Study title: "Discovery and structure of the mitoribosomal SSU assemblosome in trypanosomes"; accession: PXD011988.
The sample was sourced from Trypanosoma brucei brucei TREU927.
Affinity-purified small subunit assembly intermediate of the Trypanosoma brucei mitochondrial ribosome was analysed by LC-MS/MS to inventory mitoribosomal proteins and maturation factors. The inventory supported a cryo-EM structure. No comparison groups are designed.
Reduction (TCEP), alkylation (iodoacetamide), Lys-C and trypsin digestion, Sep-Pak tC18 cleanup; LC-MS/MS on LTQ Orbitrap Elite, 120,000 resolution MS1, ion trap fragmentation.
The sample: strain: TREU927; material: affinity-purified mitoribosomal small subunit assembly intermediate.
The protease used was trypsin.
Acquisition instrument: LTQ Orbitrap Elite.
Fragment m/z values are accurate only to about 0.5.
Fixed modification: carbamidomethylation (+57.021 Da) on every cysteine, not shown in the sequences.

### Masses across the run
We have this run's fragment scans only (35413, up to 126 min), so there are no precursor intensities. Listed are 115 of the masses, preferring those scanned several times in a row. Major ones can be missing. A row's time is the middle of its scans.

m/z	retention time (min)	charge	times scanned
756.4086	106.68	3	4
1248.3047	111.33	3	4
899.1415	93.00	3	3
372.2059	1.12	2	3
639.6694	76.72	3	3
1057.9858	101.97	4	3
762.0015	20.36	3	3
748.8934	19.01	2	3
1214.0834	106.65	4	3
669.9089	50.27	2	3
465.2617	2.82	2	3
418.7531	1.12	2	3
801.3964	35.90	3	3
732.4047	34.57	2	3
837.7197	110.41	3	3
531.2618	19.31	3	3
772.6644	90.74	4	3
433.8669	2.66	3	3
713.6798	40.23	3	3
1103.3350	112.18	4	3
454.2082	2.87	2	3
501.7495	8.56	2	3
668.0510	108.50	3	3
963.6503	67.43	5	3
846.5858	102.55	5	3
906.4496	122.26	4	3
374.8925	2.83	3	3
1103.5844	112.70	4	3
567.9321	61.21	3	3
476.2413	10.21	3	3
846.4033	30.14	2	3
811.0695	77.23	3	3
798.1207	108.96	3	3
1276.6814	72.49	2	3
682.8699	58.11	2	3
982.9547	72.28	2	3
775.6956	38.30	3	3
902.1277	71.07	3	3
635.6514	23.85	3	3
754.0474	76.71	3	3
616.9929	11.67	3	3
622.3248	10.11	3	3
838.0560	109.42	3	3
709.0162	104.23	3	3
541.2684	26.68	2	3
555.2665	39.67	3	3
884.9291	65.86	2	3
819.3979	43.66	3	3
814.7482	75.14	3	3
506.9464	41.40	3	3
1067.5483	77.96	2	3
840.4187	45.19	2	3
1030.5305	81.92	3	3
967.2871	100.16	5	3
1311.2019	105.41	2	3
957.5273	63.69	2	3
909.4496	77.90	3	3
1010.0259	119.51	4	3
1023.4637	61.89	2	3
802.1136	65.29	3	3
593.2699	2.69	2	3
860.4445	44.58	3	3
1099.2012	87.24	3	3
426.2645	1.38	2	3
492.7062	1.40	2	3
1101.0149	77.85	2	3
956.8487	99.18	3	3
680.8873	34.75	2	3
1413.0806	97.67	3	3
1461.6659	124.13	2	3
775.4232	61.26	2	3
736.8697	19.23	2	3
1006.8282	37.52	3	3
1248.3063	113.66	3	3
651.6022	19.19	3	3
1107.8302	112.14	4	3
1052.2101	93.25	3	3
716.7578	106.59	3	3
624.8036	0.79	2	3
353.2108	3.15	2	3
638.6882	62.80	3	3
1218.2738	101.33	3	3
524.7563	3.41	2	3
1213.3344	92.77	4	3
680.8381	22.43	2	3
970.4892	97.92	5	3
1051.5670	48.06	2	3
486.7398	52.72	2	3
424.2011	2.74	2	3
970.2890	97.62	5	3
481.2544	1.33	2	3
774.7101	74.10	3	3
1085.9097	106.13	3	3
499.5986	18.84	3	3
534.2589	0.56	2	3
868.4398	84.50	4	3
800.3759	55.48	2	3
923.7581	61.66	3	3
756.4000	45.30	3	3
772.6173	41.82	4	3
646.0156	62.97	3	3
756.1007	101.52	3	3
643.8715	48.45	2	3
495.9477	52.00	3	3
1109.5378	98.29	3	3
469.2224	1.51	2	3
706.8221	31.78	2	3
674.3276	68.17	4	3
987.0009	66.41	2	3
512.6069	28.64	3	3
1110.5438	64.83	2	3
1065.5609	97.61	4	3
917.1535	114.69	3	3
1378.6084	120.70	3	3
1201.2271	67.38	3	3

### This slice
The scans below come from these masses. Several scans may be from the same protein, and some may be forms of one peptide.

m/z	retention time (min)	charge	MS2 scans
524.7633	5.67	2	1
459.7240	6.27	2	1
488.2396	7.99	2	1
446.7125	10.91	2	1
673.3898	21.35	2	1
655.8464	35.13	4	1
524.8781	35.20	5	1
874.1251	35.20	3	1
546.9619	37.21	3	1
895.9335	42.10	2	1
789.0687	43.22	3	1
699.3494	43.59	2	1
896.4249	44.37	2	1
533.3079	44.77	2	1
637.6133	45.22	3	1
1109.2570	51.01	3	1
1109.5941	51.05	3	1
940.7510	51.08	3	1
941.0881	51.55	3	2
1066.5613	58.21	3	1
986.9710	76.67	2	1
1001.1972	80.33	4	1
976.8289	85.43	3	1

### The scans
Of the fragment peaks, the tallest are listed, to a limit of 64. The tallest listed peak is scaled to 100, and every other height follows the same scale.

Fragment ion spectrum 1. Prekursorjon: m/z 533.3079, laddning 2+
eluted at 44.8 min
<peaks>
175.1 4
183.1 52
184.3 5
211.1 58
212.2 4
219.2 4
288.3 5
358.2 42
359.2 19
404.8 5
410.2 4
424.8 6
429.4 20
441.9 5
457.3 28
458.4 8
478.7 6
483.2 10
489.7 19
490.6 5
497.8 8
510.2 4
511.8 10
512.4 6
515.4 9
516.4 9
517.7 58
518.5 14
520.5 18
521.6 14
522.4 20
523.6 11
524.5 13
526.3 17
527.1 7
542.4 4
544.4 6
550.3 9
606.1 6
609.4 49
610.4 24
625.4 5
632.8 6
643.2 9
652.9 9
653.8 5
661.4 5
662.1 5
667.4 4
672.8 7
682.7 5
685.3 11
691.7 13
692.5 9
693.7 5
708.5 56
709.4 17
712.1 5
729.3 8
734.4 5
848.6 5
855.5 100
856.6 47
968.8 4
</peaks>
Sequences that fit:
  PLFVSYALR [0.99]
Source protein: Polyadenylate-binding protein (Tb09.211.2150, Q38DU2)
Marked peaks:
175.1 → y1
288.3 → y2
522.4 → y4
609.4 → y5
708.5 → y6
855.5 → y7
968.8 → y8
211.1 → b2
358.2 → b3
457.3 → b4
544.4 → b5
526.3 → b5-18
183.1 → a2
429.4 → a4
524.5 → prec-18^2
458.4 → b4+i
610.4 → y5+i
709.4 → y6+i
856.6 → y7+i

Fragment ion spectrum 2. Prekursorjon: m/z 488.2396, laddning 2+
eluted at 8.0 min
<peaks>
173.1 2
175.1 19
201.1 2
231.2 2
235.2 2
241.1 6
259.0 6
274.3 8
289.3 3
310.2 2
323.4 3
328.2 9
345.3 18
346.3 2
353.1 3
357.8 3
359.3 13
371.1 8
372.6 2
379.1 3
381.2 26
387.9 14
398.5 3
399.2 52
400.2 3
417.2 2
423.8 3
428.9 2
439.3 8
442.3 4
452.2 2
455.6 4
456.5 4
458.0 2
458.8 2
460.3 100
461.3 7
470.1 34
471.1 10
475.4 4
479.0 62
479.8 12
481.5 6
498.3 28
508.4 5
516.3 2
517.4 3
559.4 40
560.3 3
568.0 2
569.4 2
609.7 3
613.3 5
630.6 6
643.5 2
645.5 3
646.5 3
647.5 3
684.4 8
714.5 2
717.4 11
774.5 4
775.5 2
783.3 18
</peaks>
Sequences that fit:
  EESAVDAVR [0.99]
Source protein: Polyadenylate-binding protein (Tb09.211.2150, Q38DU2)
Marked peaks:
175.1 → y1
274.3 → y2
345.3 → y3
460.3 → y4
559.4 → y5
717.4 → y7
359.3 → y7^2
417.2 → b4
516.3 → b5
442.3 → y4-18
241.1 → b2-18
399.2 → b4-18
498.3 → b5-18
613.3 → b6-18
684.4 → b7-18
783.3 → b8-18
231.2 → a2
328.2 → y3-17 or b3-18
479.0 → prec-18^2
400.2 → b4-18+i
461.3 → y4+i
560.3 → y5+i

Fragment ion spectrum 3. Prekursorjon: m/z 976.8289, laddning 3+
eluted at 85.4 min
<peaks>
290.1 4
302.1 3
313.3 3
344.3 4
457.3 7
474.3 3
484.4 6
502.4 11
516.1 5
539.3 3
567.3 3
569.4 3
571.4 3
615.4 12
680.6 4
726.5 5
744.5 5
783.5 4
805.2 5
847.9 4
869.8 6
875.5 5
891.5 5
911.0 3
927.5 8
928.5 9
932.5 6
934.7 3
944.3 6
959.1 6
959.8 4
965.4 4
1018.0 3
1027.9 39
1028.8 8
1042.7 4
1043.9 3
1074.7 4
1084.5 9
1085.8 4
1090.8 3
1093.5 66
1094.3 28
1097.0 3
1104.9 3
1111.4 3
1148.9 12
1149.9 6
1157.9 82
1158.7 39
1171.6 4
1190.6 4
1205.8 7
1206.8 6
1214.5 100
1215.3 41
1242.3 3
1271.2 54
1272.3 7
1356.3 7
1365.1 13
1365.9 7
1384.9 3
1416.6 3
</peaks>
Sequences that fit:
  VTGMLLEMDNSEILNLLDNHSLLDTK [0.90]
Source protein: Polyadenylate-binding protein (Tb09.211.2150, Q38DU2)
Marked peaks:
927.5 → y8
1042.7 → y9
805.2 → y14^2
869.8 → y15^2
1027.9 → y18^2
1093.5 → y19^2
1157.9 → y20^2
1214.5 → y21^2
1365.1 → y24^2
502.4 → b5
615.4 → b6
744.5 → b7
875.5 → b8
571.4 → y5-18
1148.9 → y20-18^2
1043.9 → y9+i

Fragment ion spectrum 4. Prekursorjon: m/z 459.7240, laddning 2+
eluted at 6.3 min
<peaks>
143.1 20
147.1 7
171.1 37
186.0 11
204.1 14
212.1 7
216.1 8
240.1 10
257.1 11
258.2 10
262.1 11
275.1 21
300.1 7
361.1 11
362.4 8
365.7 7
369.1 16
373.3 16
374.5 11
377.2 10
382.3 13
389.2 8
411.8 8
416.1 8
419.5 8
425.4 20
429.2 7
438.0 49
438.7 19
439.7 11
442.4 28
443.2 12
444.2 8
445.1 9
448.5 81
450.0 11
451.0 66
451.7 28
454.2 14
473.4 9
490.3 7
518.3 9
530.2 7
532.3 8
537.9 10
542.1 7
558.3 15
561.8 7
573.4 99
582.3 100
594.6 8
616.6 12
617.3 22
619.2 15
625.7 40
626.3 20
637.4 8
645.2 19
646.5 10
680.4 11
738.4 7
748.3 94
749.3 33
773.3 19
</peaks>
Sequences that fit:
  AVEELDDK [0.99]
Source protein: Polyadenylate-binding protein (Tb09.211.2150, Q38DU2)
Marked peaks:
147.1 → y1
262.1 → y2
377.2 → y3
490.3 → y4
619.2 → y5
748.3 → y6
171.1 → b2
300.1 → b3
429.2 → b4
542.1 → b5
365.7 → y6-18^2
143.1 → a2
451.0 → prec-18^2
749.3 → y6+i

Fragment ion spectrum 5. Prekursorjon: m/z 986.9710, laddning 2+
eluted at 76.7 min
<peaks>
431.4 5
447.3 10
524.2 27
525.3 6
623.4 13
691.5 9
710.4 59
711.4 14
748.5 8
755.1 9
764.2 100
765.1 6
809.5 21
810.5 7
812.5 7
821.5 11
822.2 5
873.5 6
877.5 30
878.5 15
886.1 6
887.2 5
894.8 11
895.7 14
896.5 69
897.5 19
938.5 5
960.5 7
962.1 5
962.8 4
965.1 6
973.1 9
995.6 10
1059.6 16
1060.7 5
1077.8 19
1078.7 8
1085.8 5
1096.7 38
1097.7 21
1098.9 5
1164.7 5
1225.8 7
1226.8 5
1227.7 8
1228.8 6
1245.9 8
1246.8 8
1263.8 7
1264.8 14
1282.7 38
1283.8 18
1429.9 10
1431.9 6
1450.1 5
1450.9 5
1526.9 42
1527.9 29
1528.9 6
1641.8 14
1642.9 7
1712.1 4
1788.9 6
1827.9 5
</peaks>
Sequences that fit:
  ALFDPFGETVSVSVMMDK [0.99]
Source protein: Polyadenylate-binding protein (Tb09.211.2150, Q38DU2)
Marked peaks:
524.2 → y4
623.4 → y5
710.4 → y6
809.5 → y7
896.5 → y8
995.6 → y9
1096.7 → y10
1225.8 → y11
1282.7 → y12
1429.9 → y13
1526.9 → y14
764.2 → y14^2
1641.8 → y15
821.5 → y15^2
1788.9 → y16
447.3 → b4
691.5 → b6
748.5 → b7
877.5 → b8
1077.8 → b10
1164.7 → b11
1263.8 → b12
1712.1 → b16
755.1 → y14-18^2
812.5 → y15-18^2
886.1 → y16-18^2
960.5 → b9-18
1059.6 → b10-18
1431.9 → b14-18
525.3 → y4+i
711.4 → y6+i
810.5 → y7+i
897.5 → y8+i
1060.7 → b10-18+i
1078.7 → b10+i
1097.7 → y10+i
1226.8 → y11+i
1283.8 → y12+i
1527.9 → y14+i
1642.9 → y15+i

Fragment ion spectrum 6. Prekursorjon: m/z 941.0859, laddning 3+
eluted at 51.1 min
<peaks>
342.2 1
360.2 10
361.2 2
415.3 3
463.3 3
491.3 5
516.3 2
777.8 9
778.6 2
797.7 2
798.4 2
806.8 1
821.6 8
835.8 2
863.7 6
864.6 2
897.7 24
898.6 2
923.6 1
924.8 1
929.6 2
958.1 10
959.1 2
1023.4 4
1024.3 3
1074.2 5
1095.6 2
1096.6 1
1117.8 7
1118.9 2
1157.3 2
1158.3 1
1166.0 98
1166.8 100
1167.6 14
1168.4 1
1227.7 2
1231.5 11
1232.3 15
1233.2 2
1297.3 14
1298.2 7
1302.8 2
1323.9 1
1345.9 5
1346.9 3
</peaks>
Sequences that fit:
  MPMMPSTMGMGGPMRPMGPTPMN(+0.98)QVR [0.40]
  MPMMPSTMGMGGPMRPMGPTPMNQ(+0.98)VR [0.15]
Positional isomers that this scan does not fully resolve.
Source protein: Polyadenylate-binding protein (Tb09.211.2150, Q38DU2), if the peptide is right
Marked peaks for the first candidate:
958.1 → y18^2
1023.4 → y19^2
1074.2 → y20^2
1117.8 → y21^2
1166.0 → y22^2
777.8 → y22^3
1231.5 → y23^2
821.6 → y23^3
1297.3 → y24^2
1345.9 → y25^2
897.7 → y25^3
360.2 → b3
491.3 → b4
1095.6 → b10
1157.3 → y22-18^2
361.2 → b3+i
1096.6 → b10+i

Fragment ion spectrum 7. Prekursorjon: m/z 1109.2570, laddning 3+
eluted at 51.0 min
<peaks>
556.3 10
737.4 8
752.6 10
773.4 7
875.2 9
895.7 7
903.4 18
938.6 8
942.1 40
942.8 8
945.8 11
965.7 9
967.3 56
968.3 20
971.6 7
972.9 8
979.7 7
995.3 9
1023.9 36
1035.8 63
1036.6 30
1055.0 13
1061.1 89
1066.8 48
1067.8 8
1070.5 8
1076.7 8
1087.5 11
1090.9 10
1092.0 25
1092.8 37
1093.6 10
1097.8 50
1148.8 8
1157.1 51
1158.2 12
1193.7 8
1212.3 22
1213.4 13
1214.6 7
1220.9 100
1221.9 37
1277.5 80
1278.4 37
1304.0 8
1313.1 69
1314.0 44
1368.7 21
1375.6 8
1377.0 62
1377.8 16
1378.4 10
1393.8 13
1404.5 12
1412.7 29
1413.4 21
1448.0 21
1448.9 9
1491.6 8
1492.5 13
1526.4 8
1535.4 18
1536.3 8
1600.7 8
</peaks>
Sequences that fit:
  EQSSAAQAIQELHGSTALGPRPLFVSYALRK [0.99]
Source protein: Polyadenylate-binding protein (Tb09.211.2150, Q38DU2)
Marked peaks:
737.4 → y6
1193.7 → y10
752.6 → y13^2
938.6 → y17^2
967.3 → y18^2
1035.8 → y19^2
1092.0 → y20^2
1157.1 → y21^2
1220.9 → y22^2
1277.5 → y23^2
1313.1 → y24^2
1377.0 → y25^2
1412.7 → y26^2
942.1 → y26^3
1448.0 → y27^2
1491.6 → y28^2
1023.9 → y29^3
773.4 → b8
1393.8 → b13
556.3 → b6-18
1375.6 → b13-18
903.4 → b18-17^2 or b18-18^2
965.7 → y27^3 or y8-18

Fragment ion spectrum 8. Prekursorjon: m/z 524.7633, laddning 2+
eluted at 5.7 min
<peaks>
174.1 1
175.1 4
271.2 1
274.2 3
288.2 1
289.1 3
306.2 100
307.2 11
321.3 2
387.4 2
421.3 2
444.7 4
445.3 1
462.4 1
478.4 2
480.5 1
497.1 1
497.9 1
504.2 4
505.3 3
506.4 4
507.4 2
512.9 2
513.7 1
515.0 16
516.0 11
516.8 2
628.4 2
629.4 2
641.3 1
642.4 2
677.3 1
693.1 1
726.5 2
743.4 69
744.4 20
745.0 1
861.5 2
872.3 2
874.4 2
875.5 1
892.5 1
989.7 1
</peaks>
Sequences that fit:
  RQTLEDMR [0.95]
Source protein: Polyadenylate-binding protein (Tb09.211.2150, Q38DU2)
Marked peaks:
175.1 → y1
306.2 → y2
421.3 → y3
628.4 → b5
743.4 → b6
289.1 → y2-17
744.4 → b6+i

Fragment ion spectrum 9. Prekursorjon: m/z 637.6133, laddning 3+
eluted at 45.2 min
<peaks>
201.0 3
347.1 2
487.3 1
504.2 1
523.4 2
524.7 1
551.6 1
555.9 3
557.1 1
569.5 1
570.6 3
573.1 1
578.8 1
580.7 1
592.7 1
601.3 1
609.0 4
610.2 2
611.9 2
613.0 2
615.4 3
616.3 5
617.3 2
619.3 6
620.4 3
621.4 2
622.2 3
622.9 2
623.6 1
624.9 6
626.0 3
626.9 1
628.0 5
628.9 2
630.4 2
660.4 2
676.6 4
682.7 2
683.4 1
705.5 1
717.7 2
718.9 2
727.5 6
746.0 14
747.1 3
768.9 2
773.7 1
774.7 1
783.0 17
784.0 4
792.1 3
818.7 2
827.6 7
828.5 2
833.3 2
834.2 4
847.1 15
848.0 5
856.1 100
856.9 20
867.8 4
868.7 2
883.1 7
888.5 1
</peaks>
Sequences that fit: unidentified

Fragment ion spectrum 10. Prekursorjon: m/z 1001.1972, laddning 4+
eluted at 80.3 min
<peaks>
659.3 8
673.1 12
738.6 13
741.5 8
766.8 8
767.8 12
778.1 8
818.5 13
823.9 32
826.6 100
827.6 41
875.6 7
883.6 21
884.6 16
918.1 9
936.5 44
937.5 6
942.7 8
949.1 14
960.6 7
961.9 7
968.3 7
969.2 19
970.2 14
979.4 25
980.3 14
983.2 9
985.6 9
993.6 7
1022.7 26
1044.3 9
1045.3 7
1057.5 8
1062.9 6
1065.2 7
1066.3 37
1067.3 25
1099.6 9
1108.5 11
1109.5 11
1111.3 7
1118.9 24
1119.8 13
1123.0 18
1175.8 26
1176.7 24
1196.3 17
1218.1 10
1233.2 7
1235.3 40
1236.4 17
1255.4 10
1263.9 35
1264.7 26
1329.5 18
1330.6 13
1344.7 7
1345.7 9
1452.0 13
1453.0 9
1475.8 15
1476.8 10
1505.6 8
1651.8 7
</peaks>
Sequences that fit:
  MRQPPMGGLMGGMMGPQLSFMNPPAMFN(+0.98)GMHFMNTR at M+1 [0.70]
  MRQPPMGGLMGGMMGPQLSFMNPPAMFNGMHFMN(+0.98)TR at M+1 [0.10]
Source protein: Polyadenylate-binding protein (Tb09.211.2150, Q38DU2)
Marked peaks for the first candidate:
936.5 → y7
993.6 → y8
1108.5 → y9
1255.4 → y10
778.1 → y13^2
1651.8 → y14
826.6 → y14^2
883.6 → y15^2
1022.7 → y17^2
1066.3 → y18^2
1235.3 → y21^2
823.9 → y21^3
1263.9 → y22^2
1329.5 → y23^2
1452.0 → y26^2
741.5 → b6
1099.6 → b10
1344.7 → b13
673.1 → b13^2
1475.8 → b14
738.6 → b14^2
766.8 → b15^2
979.4 → b19^2
1118.9 → b21^2
1175.8 → b22^2
1109.5 → b21-18^2
949.1 → y16^2 or y25^3
937.5 → y7+i
1476.8 → b14+i

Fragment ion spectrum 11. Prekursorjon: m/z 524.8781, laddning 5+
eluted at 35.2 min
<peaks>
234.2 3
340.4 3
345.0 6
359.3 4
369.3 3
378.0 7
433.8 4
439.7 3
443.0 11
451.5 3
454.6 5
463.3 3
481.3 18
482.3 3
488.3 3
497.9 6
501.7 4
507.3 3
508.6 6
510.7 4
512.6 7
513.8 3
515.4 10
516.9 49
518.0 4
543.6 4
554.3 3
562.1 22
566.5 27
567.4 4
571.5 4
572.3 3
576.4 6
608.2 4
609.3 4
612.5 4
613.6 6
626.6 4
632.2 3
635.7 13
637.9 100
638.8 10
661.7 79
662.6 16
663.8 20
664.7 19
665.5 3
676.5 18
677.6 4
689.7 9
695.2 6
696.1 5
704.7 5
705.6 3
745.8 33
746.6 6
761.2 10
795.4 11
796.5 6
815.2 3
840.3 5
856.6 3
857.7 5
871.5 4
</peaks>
Sequences that fit:
  VRDLAGRPTVGFGYVAYATHEAAAK [0.90]
Source protein: Polyadenylate-binding protein (Tb09.211.2150, Q38DU2)
Marked peaks:
481.3 → y9^2
516.9 → y10^2
566.5 → y11^2
676.5 → y13^2
689.7 → y20^3
562.1 → b11^2
635.7 → b12^2
663.8 → b13^2
443.0 → b13^3
745.8 → b14^2

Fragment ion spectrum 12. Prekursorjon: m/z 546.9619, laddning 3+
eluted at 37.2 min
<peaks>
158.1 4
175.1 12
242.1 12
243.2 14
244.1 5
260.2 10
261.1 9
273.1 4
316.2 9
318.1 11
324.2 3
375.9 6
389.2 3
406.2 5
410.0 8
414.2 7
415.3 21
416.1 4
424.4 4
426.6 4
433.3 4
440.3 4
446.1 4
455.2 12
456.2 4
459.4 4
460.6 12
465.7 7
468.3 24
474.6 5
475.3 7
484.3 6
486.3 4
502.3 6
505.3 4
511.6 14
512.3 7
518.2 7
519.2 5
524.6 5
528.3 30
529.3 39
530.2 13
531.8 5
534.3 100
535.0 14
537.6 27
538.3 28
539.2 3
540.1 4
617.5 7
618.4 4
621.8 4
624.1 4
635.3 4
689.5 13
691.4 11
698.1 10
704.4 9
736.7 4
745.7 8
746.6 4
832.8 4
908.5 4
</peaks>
Sequences that fit:
  LKEVFSPFGEVTSAK [0.99]
Source protein: Polyadenylate-binding protein (Tb09.211.2150, Q38DU2)
Marked peaks:
406.2 → y4
505.3 → y5
691.4 → y7
468.3 → y9^2
511.6 → y10^2
242.1 → b2
704.4 → b6
389.2 → y4-17

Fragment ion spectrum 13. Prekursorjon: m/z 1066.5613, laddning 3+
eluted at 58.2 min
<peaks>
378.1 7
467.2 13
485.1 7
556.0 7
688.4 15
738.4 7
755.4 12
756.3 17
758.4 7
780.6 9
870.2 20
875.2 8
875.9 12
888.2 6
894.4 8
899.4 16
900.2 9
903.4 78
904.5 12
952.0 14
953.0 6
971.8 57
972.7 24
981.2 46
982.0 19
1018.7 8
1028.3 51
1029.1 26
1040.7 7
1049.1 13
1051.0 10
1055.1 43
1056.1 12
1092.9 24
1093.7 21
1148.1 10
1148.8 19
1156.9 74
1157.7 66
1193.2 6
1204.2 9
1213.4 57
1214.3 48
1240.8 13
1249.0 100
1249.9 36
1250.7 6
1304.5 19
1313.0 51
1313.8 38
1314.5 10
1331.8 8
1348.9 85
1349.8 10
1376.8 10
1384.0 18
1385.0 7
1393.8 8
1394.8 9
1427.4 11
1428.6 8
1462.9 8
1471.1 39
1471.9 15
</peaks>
Against scan 7, this peptide measures about 128.09 Da lighter. Recurring here: that scan's b13. Shifted by that mass, divided by the ion's charge: that scan's y18^2 to 903.4 (y17^2 here), y19^2 to 971.8 (y18^2 here), y20^2 to 1028.3 (y19^2 here), y21^2 to 1092.9 (y20^2 here), y22^2 to 1156.9 (y21^2 here).
Sequences that fit:
  EQSSAAQAIQELHGSTALGPRPLFVSYALR [0.90]
Source protein: Polyadenylate-binding protein (Tb09.211.2150, Q38DU2)
Marked peaks:
780.6 → y14^2
903.4 → y17^2
971.8 → y18^2
1028.3 → y19^2
1092.9 → y20^2
1156.9 → y21^2
1213.4 → y22^2
1249.0 → y23^2
1313.0 → y24^2
899.4 → y25^3
1384.0 → y26^2
1427.4 → y27^2
952.0 → y27^3
1471.1 → y28^2
981.2 → y28^3
1393.8 → b13
1204.2 → y22-18^2
755.4 → b8-18
756.3 → b8-17
1376.8 → b13-17
688.4 → y12^2 or b13-18^2
1394.8 → b13+i

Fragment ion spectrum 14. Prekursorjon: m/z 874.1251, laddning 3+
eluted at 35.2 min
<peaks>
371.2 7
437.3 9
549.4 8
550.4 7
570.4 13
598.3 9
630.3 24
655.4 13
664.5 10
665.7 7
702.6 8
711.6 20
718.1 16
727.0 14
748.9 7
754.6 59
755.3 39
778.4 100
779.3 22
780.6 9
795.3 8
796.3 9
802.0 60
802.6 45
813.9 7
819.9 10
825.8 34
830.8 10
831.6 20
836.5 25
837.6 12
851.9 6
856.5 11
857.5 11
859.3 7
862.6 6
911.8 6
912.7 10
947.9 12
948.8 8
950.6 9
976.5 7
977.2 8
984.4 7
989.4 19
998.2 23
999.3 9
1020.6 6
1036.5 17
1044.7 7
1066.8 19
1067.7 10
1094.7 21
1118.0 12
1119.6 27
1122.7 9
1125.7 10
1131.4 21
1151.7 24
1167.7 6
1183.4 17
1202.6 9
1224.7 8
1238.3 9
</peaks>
Sequences that fit:
  VRDLAGRPTVGFGYVAYATHEAAAK [0.99]
Source protein: Polyadenylate-binding protein (Tb09.211.2150, Q38DU2)
Marked peaks:
778.4 → y15^2
1125.7 → y22^2
1183.4 → y23^2
371.2 → b3
1122.7 → b11
795.3 → b15^2
830.8 → b16^2
947.9 → b18^2
998.2 → b19^2
1066.8 → b20^2
711.6 → b20^3
754.6 → b21^3
1202.6 → b23^2
802.0 → b23^3
825.8 → b24^3
1094.7 → a11
1131.4 → y11 or b21^2

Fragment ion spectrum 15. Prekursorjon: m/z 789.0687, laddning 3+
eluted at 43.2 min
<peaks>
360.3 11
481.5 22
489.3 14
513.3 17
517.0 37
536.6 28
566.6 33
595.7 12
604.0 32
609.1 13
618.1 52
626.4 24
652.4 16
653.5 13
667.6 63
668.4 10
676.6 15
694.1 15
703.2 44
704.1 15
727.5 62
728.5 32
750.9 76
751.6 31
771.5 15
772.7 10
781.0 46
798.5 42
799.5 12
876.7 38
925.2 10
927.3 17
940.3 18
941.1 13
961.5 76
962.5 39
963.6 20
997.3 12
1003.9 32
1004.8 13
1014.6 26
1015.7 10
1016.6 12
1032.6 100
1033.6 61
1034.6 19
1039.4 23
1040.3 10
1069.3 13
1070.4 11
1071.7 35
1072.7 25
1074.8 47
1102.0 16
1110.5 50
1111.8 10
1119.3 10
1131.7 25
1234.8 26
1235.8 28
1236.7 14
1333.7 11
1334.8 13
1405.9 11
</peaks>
Compared with scan 14, this peptide measures about 255.17 Da lighter. Shifted by that mass, divided by the ion's charge: that scan's b15^2 to 667.6 (b13^2 here), b16^2 to 703.2 (b14^2 here), b23^2 to 1074.8 (b21^2 here).
Sequences that fit:
  DLAGRPTVGFGYVAYATHEAAAK [0.99]
Source protein: Polyadenylate-binding protein (Tb09.211.2150, Q38DU2)
Marked peaks:
360.3 → y4
489.3 → y5
626.4 → y6
727.5 → y7
798.5 → y8
961.5 → y9
481.5 → y9^2
1032.6 → y10
517.0 → y10^2
1131.7 → y11
566.6 → y11^2
676.6 → y13^2
927.3 → y18^2
1069.3 → y21^2
750.9 → y22^3
513.3 → b5
1014.6 → b10
1071.7 → b11
536.6 → b11^2
1234.8 → b12
618.1 → b12^2
1333.7 → b13
667.6 → b13^2
703.2 → b14^2
1003.9 → b19^2
1039.4 → b20^2
1074.8 → b21^2
1110.5 → b22^2
609.1 → b12-18^2
694.1 → b14-18^2
728.5 → y7+i
799.5 → y8+i
962.5 → y9+i
1015.7 → b10+i
1072.7 → b11+i

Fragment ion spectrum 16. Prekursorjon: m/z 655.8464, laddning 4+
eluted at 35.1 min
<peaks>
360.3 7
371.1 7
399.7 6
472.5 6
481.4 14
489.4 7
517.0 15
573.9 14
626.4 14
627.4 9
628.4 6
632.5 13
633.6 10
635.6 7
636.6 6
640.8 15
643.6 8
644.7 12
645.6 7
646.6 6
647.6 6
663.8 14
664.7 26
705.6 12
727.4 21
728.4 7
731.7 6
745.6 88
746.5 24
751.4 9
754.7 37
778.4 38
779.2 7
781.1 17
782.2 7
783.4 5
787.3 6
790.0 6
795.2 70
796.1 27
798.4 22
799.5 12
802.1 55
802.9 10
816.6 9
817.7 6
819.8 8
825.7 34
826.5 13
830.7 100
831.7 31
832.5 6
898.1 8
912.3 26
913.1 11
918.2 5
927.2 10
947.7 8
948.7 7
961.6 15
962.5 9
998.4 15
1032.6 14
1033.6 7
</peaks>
The same neutral mass as scan 11, at another charge and at about the same time. The peaks in common include that scan's b12^2, b13^2, b14^2, y9^2 and y10^2.
Sequences that fit:
  VRDLAGRPTVGFGYVAYATHEAAAK [0.99]
Source protein: Polyadenylate-binding protein (Tb09.211.2150, Q38DU2)
Marked peaks:
360.3 → y4
489.4 → y5
626.4 → y6
727.4 → y7
798.4 → y8
399.7 → y8^2
961.6 → y9
481.4 → y9^2
1032.6 → y10
517.0 → y10^2
778.4 → y15^2
927.2 → y18^2
635.6 → b12^2
663.8 → b13^2
745.6 → b14^2
795.2 → b15^2
830.7 → b16^2
912.3 → b17^2
947.7 → b18^2
998.4 → b19^2
754.7 → b21^3
802.1 → b23^3
825.7 → b24^3
728.4 → y7+i
799.5 → y8+i
962.5 → y9+i

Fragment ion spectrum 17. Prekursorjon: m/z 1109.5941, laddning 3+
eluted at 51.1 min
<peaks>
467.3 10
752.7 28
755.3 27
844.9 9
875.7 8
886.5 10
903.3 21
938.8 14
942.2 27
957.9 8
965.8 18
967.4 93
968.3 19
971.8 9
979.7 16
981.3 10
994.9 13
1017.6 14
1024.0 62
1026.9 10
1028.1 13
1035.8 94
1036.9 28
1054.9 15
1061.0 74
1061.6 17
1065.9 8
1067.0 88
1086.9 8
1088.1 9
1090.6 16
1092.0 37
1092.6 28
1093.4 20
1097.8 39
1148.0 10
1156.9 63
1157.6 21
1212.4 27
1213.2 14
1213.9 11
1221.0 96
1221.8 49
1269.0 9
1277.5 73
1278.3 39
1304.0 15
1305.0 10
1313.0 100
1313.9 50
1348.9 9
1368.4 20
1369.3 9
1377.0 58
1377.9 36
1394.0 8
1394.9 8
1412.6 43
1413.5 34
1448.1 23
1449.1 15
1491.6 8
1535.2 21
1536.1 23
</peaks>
Sequences that fit:
  EQSSAAQAIQELHGSTALGPRPLFVSYALRK at M+1 [0.70]
  EQSSAAQAIQ(+0.98)ELHGSTALGPRPLFVSYALRK [0.10]
Source protein: Polyadenylate-binding protein (Tb09.211.2150, Q38DU2), if the peptide is right
Marked peaks for the first candidate:
752.7 → y13^2
844.9 → y15^2
938.8 → y17^2
967.4 → y18^2
1035.8 → y19^2
1092.0 → y20^2
1156.9 → y21^2
1221.0 → y22^2
1277.5 → y23^2
1313.0 → y24^2
875.7 → y24^3
1377.0 → y25^2
1412.6 → y26^2
1448.1 → y27^2
965.8 → y27^3
1491.6 → y28^2
994.9 → y28^3
1535.2 → y29^2
1024.0 → y29^3
886.5 → b9
1067.0 → b21^2
1061.0 → b30^3
755.3 → b8-18

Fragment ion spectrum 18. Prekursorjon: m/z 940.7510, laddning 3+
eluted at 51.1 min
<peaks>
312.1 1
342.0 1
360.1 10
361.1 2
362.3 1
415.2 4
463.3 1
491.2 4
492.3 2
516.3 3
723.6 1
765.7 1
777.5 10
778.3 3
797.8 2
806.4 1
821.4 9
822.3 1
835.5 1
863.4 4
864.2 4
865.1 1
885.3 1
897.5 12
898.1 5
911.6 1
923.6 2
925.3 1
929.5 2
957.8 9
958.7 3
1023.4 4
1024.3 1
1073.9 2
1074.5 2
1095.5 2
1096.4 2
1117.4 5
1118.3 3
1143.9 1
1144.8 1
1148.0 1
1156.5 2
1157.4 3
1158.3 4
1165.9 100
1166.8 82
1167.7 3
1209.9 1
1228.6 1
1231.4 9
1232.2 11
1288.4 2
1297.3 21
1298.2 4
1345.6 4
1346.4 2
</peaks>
Sequences that fit:
  MPMMPSTMGMGGPMRPMGPTPMNQVR [0.90]
Source protein: Polyadenylate-binding protein (Tb09.211.2150, Q38DU2)
Marked peaks:
516.3 → y4
863.4 → y16^2
957.8 → y18^2
1117.4 → y21^2
1165.9 → y22^2
777.5 → y22^3
1231.4 → y23^2
821.4 → y23^3
897.5 → y25^3
360.1 → b3
491.2 → b4
1095.5 → b10
361.1 → b3+i
1096.4 → b10+i

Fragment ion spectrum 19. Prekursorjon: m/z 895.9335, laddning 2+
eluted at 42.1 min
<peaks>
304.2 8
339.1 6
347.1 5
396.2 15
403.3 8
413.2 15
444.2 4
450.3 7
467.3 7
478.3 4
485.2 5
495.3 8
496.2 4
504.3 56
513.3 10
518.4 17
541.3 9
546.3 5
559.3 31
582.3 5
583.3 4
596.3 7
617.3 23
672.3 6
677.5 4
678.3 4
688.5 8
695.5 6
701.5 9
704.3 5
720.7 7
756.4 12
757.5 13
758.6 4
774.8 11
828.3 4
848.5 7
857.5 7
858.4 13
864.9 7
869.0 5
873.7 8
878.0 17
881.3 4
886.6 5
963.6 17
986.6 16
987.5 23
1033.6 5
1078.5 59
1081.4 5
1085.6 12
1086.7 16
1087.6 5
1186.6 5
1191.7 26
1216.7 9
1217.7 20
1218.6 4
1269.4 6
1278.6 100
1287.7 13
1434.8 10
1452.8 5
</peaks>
Sequences that fit:
  ELNGVSIDDCAITVER [0.99]
Source protein: Polyadenylate-binding protein (Tb09.211.2150, Q38DU2)
Marked peaks:
304.2 → y2
403.3 → y3
504.3 → y4
617.3 → y5
688.5 → y6
848.5 → y7
963.6 → y8
1078.5 → y9
1191.7 → y10
596.3 → y10^2
1278.6 → y11
1434.8 → y13
774.8 → y14^2
513.3 → b5
828.3 → b8
1287.7 → b12
339.1 → b3-18
396.2 → b4-18
495.3 → b5-18
582.3 → b6-18
695.5 → b7-18
1085.6 → b10-18
1086.7 → b10-17
485.2 → a5
1087.6 → b10-17+i

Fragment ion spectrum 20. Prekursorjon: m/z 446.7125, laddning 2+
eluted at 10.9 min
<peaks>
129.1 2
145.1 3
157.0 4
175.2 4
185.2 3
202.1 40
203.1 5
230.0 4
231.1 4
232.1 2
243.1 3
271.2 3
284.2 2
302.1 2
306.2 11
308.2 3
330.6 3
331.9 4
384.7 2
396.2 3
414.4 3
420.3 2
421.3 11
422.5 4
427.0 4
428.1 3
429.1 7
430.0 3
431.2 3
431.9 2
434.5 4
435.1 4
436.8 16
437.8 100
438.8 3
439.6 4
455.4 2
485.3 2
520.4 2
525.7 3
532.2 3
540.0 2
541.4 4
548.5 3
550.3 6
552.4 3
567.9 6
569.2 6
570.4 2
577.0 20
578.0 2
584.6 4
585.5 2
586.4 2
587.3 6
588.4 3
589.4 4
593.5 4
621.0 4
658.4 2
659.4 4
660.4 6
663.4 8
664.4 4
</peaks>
Compared with scan 8, the neutral mass is about 156.10 Da lighter. Shared peaks include that scan's y1, y2 and y3. Moved by the same mass: that scan's b6 to 587.3 (b5 here).
Sequences that fit:
  QTLEDMR [0.75]
Source protein: Polyadenylate-binding protein (Tb09.211.2150, Q38DU2), if the peptide is right
Marked peaks:
175.2 → y1
306.2 → y2
421.3 → y3
550.3 → y4
663.4 → y5
587.3 → b5
202.1 → a2
437.8 → prec-18^2
588.4 → b5+i
664.4 → y5+i

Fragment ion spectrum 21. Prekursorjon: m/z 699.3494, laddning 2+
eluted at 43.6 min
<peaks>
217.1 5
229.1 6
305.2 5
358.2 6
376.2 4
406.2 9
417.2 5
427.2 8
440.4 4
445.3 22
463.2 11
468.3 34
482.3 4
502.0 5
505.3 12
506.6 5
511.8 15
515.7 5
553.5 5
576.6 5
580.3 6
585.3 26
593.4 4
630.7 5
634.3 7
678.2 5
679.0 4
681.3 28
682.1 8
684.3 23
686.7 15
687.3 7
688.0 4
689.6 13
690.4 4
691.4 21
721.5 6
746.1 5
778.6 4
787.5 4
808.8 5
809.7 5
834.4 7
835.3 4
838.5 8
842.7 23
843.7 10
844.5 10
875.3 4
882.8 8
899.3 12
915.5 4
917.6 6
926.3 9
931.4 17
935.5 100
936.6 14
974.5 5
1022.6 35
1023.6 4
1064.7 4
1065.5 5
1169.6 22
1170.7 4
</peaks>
Relative to scan 12, the neutral mass is about 241.18 Da lighter. Recurring here: that scan's y4, y5, y7, y9^2 and y10^2. Shifted by that mass: scan 12's b6 to 463.2 (b4 here).
Sequences that fit:
  EVFSPFGEVTSAK [0.99]
Source protein: Polyadenylate-binding protein (Tb09.211.2150, Q38DU2)
Marked peaks:
305.2 → y3
406.2 → y4
505.3 → y5
634.3 → y6
691.4 → y7
838.5 → y8
935.5 → y9
468.3 → y9^2
1022.6 → y10
511.8 → y10^2
1169.6 → y11
585.3 → y11^2
229.1 → b2
376.2 → b3
463.2 → b4
917.6 → y9-18
358.2 → b3-18
445.3 → b4-18
974.5 → b9-18
1065.5 → a10
936.6 → y9+i
1023.6 → y10+i
1170.7 → y11+i

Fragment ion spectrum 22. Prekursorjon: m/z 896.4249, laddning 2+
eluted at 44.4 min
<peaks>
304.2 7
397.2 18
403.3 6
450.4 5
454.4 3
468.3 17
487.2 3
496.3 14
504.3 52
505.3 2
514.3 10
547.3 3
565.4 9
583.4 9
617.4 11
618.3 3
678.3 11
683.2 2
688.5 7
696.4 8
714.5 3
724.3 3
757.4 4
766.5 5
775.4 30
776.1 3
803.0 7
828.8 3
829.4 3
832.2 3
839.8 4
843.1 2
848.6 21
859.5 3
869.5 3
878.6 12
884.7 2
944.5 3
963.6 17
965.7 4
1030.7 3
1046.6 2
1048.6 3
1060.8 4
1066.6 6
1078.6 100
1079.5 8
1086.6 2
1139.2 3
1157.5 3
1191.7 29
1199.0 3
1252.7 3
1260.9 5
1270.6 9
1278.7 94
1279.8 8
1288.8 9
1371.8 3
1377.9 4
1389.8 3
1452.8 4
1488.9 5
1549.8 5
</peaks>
Relative to scan 19, the neutral mass is about 0.98 Da heavier. The peaks in common include scan 19's y4, y5, y6, y7, y8, y9, y10 and y11.
Sequences that fit:
  ELN(+0.98)GVSIDDCAITVER [0.95]
Source protein: Polyadenylate-binding protein (Tb09.211.2150, Q38DU2)
Marked peaks:
304.2 → y2
403.3 → y3
504.3 → y4
617.4 → y5
688.5 → y6
848.6 → y7
963.6 → y8
1078.6 → y9
1191.7 → y10
1278.7 → y11
1377.9 → y12
1549.8 → y14
775.4 → y14^2
832.2 → y15^2
514.3 → b5
714.5 → b7
829.4 → b8
944.5 → b9
1288.8 → b12
1389.8 → b13
1488.9 → b14
397.2 → b4-18
496.3 → b5-18
583.4 → b6-18
696.4 → b7-18
1086.6 → b10-18
1157.5 → b11-18
1270.6 → b12-18
1371.8 → b13-18
505.3 → y4+i
618.3 → y5+i
1079.5 → y9+i
1279.8 → y11+i

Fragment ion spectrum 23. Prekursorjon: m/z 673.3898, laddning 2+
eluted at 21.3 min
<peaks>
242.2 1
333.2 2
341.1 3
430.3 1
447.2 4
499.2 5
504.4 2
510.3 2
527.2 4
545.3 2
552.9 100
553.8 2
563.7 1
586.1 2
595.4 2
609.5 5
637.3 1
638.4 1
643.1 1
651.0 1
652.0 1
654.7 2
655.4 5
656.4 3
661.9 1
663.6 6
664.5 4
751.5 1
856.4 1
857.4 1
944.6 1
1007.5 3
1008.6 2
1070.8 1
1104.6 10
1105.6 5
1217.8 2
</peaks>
Sequences that fit:
  KLPPTVDTYALK [0.90]
Source protein: Polyadenylate-binding protein (Tb09.211.2150, Q38DU2)
Marked peaks:
595.4 → y5
1007.5 → y9
504.4 → y9^2
1104.6 → y10
552.9 → y10^2
609.5 → y11^2
751.5 → b7
1008.6 → y9+i
1105.6 → y10+i

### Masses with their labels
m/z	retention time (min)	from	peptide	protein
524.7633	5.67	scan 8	RQTLEDMR	Polyadenylate-binding protein (Q38DU2)
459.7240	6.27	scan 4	AVEELDDK	Polyadenylate-binding protein (Q38DU2)
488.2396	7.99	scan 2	EESAVDAVR	Polyadenylate-binding protein (Q38DU2)
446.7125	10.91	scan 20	QTLEDMR (uncertain)	Polyadenylate-binding protein (Q38DU2), if the peptide is right
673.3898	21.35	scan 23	KLPPTVDTYALK	Polyadenylate-binding protein (Q38DU2)
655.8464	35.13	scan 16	VRDLAGRPTVGFGYVAYATHEAAAK	Polyadenylate-binding protein (Q38DU2)
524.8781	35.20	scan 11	VRDLAGRPTVGFGYVAYATHEAAAK	Polyadenylate-binding protein (Q38DU2)
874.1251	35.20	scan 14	VRDLAGRPTVGFGYVAYATHEAAAK	Polyadenylate-binding protein (Q38DU2)
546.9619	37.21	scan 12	LKEVFSPFGEVTSAK	Polyadenylate-binding protein (Q38DU2)
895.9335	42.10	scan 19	ELNGVSIDDCAITVER	Polyadenylate-binding protein (Q38DU2)
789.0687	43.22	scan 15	DLAGRPTVGFGYVAYATHEAAAK	Polyadenylate-binding protein (Q38DU2)
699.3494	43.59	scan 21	EVFSPFGEVTSAK	Polyadenylate-binding protein (Q38DU2)
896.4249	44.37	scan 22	ELN(+0.98)GVSIDDCAITVER	Polyadenylate-binding protein (Q38DU2)
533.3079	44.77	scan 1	PLFVSYALR	Polyadenylate-binding protein (Q38DU2)
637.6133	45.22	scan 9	unlabelled	-
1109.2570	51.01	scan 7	EQSSAAQAIQELHGSTALGPRPLFVSYALRK	Polyadenylate-binding protein (Q38DU2)
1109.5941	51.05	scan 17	EQSSAAQAIQELHGSTALGPRPLFVSYALRK at M+1 (uncertain)	Polyadenylate-binding protein (Q38DU2), if the peptide is right
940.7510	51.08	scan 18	MPMMPSTMGMGGPMRPMGPTPMNQVR	Polyadenylate-binding protein (Q38DU2)
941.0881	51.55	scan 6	MPMMPSTMGMGGPMRPMGPTPMN(+0.98)QVR (only a guess)	Polyadenylate-binding protein (Q38DU2), if the peptide is right
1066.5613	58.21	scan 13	EQSSAAQAIQELHGSTALGPRPLFVSYALR	Polyadenylate-binding protein (Q38DU2)
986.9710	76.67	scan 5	ALFDPFGETVSVSVMMDK	Polyadenylate-binding protein (Q38DU2)
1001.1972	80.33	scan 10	MRQPPMGGLMGGMMGPQLSFMNPPAMFN(+0.98)GMHFMNTR at M+1 (uncertain)	Polyadenylate-binding protein (Q38DU2)
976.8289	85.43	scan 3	VTGMLLEMDNSEILNLLDNHSLLDTK	Polyadenylate-binding protein (Q38DU2)

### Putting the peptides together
- Scans 1, 2, 3, 4, 5, 7, 8, 10, 11, 12, 13, 14, 15, 16, 18, 19, 21, 22 and 23: 16 peptides of Polyadenylate-binding protein (Tb09.211.2150, Q38DU2). These scans cover residues 102-113, 146-170, 200-247, 306-323, 338-368, 372-379, 385-446 and 516-541 of its 555 residues. Scans 6, 17 and 20 may belong here too.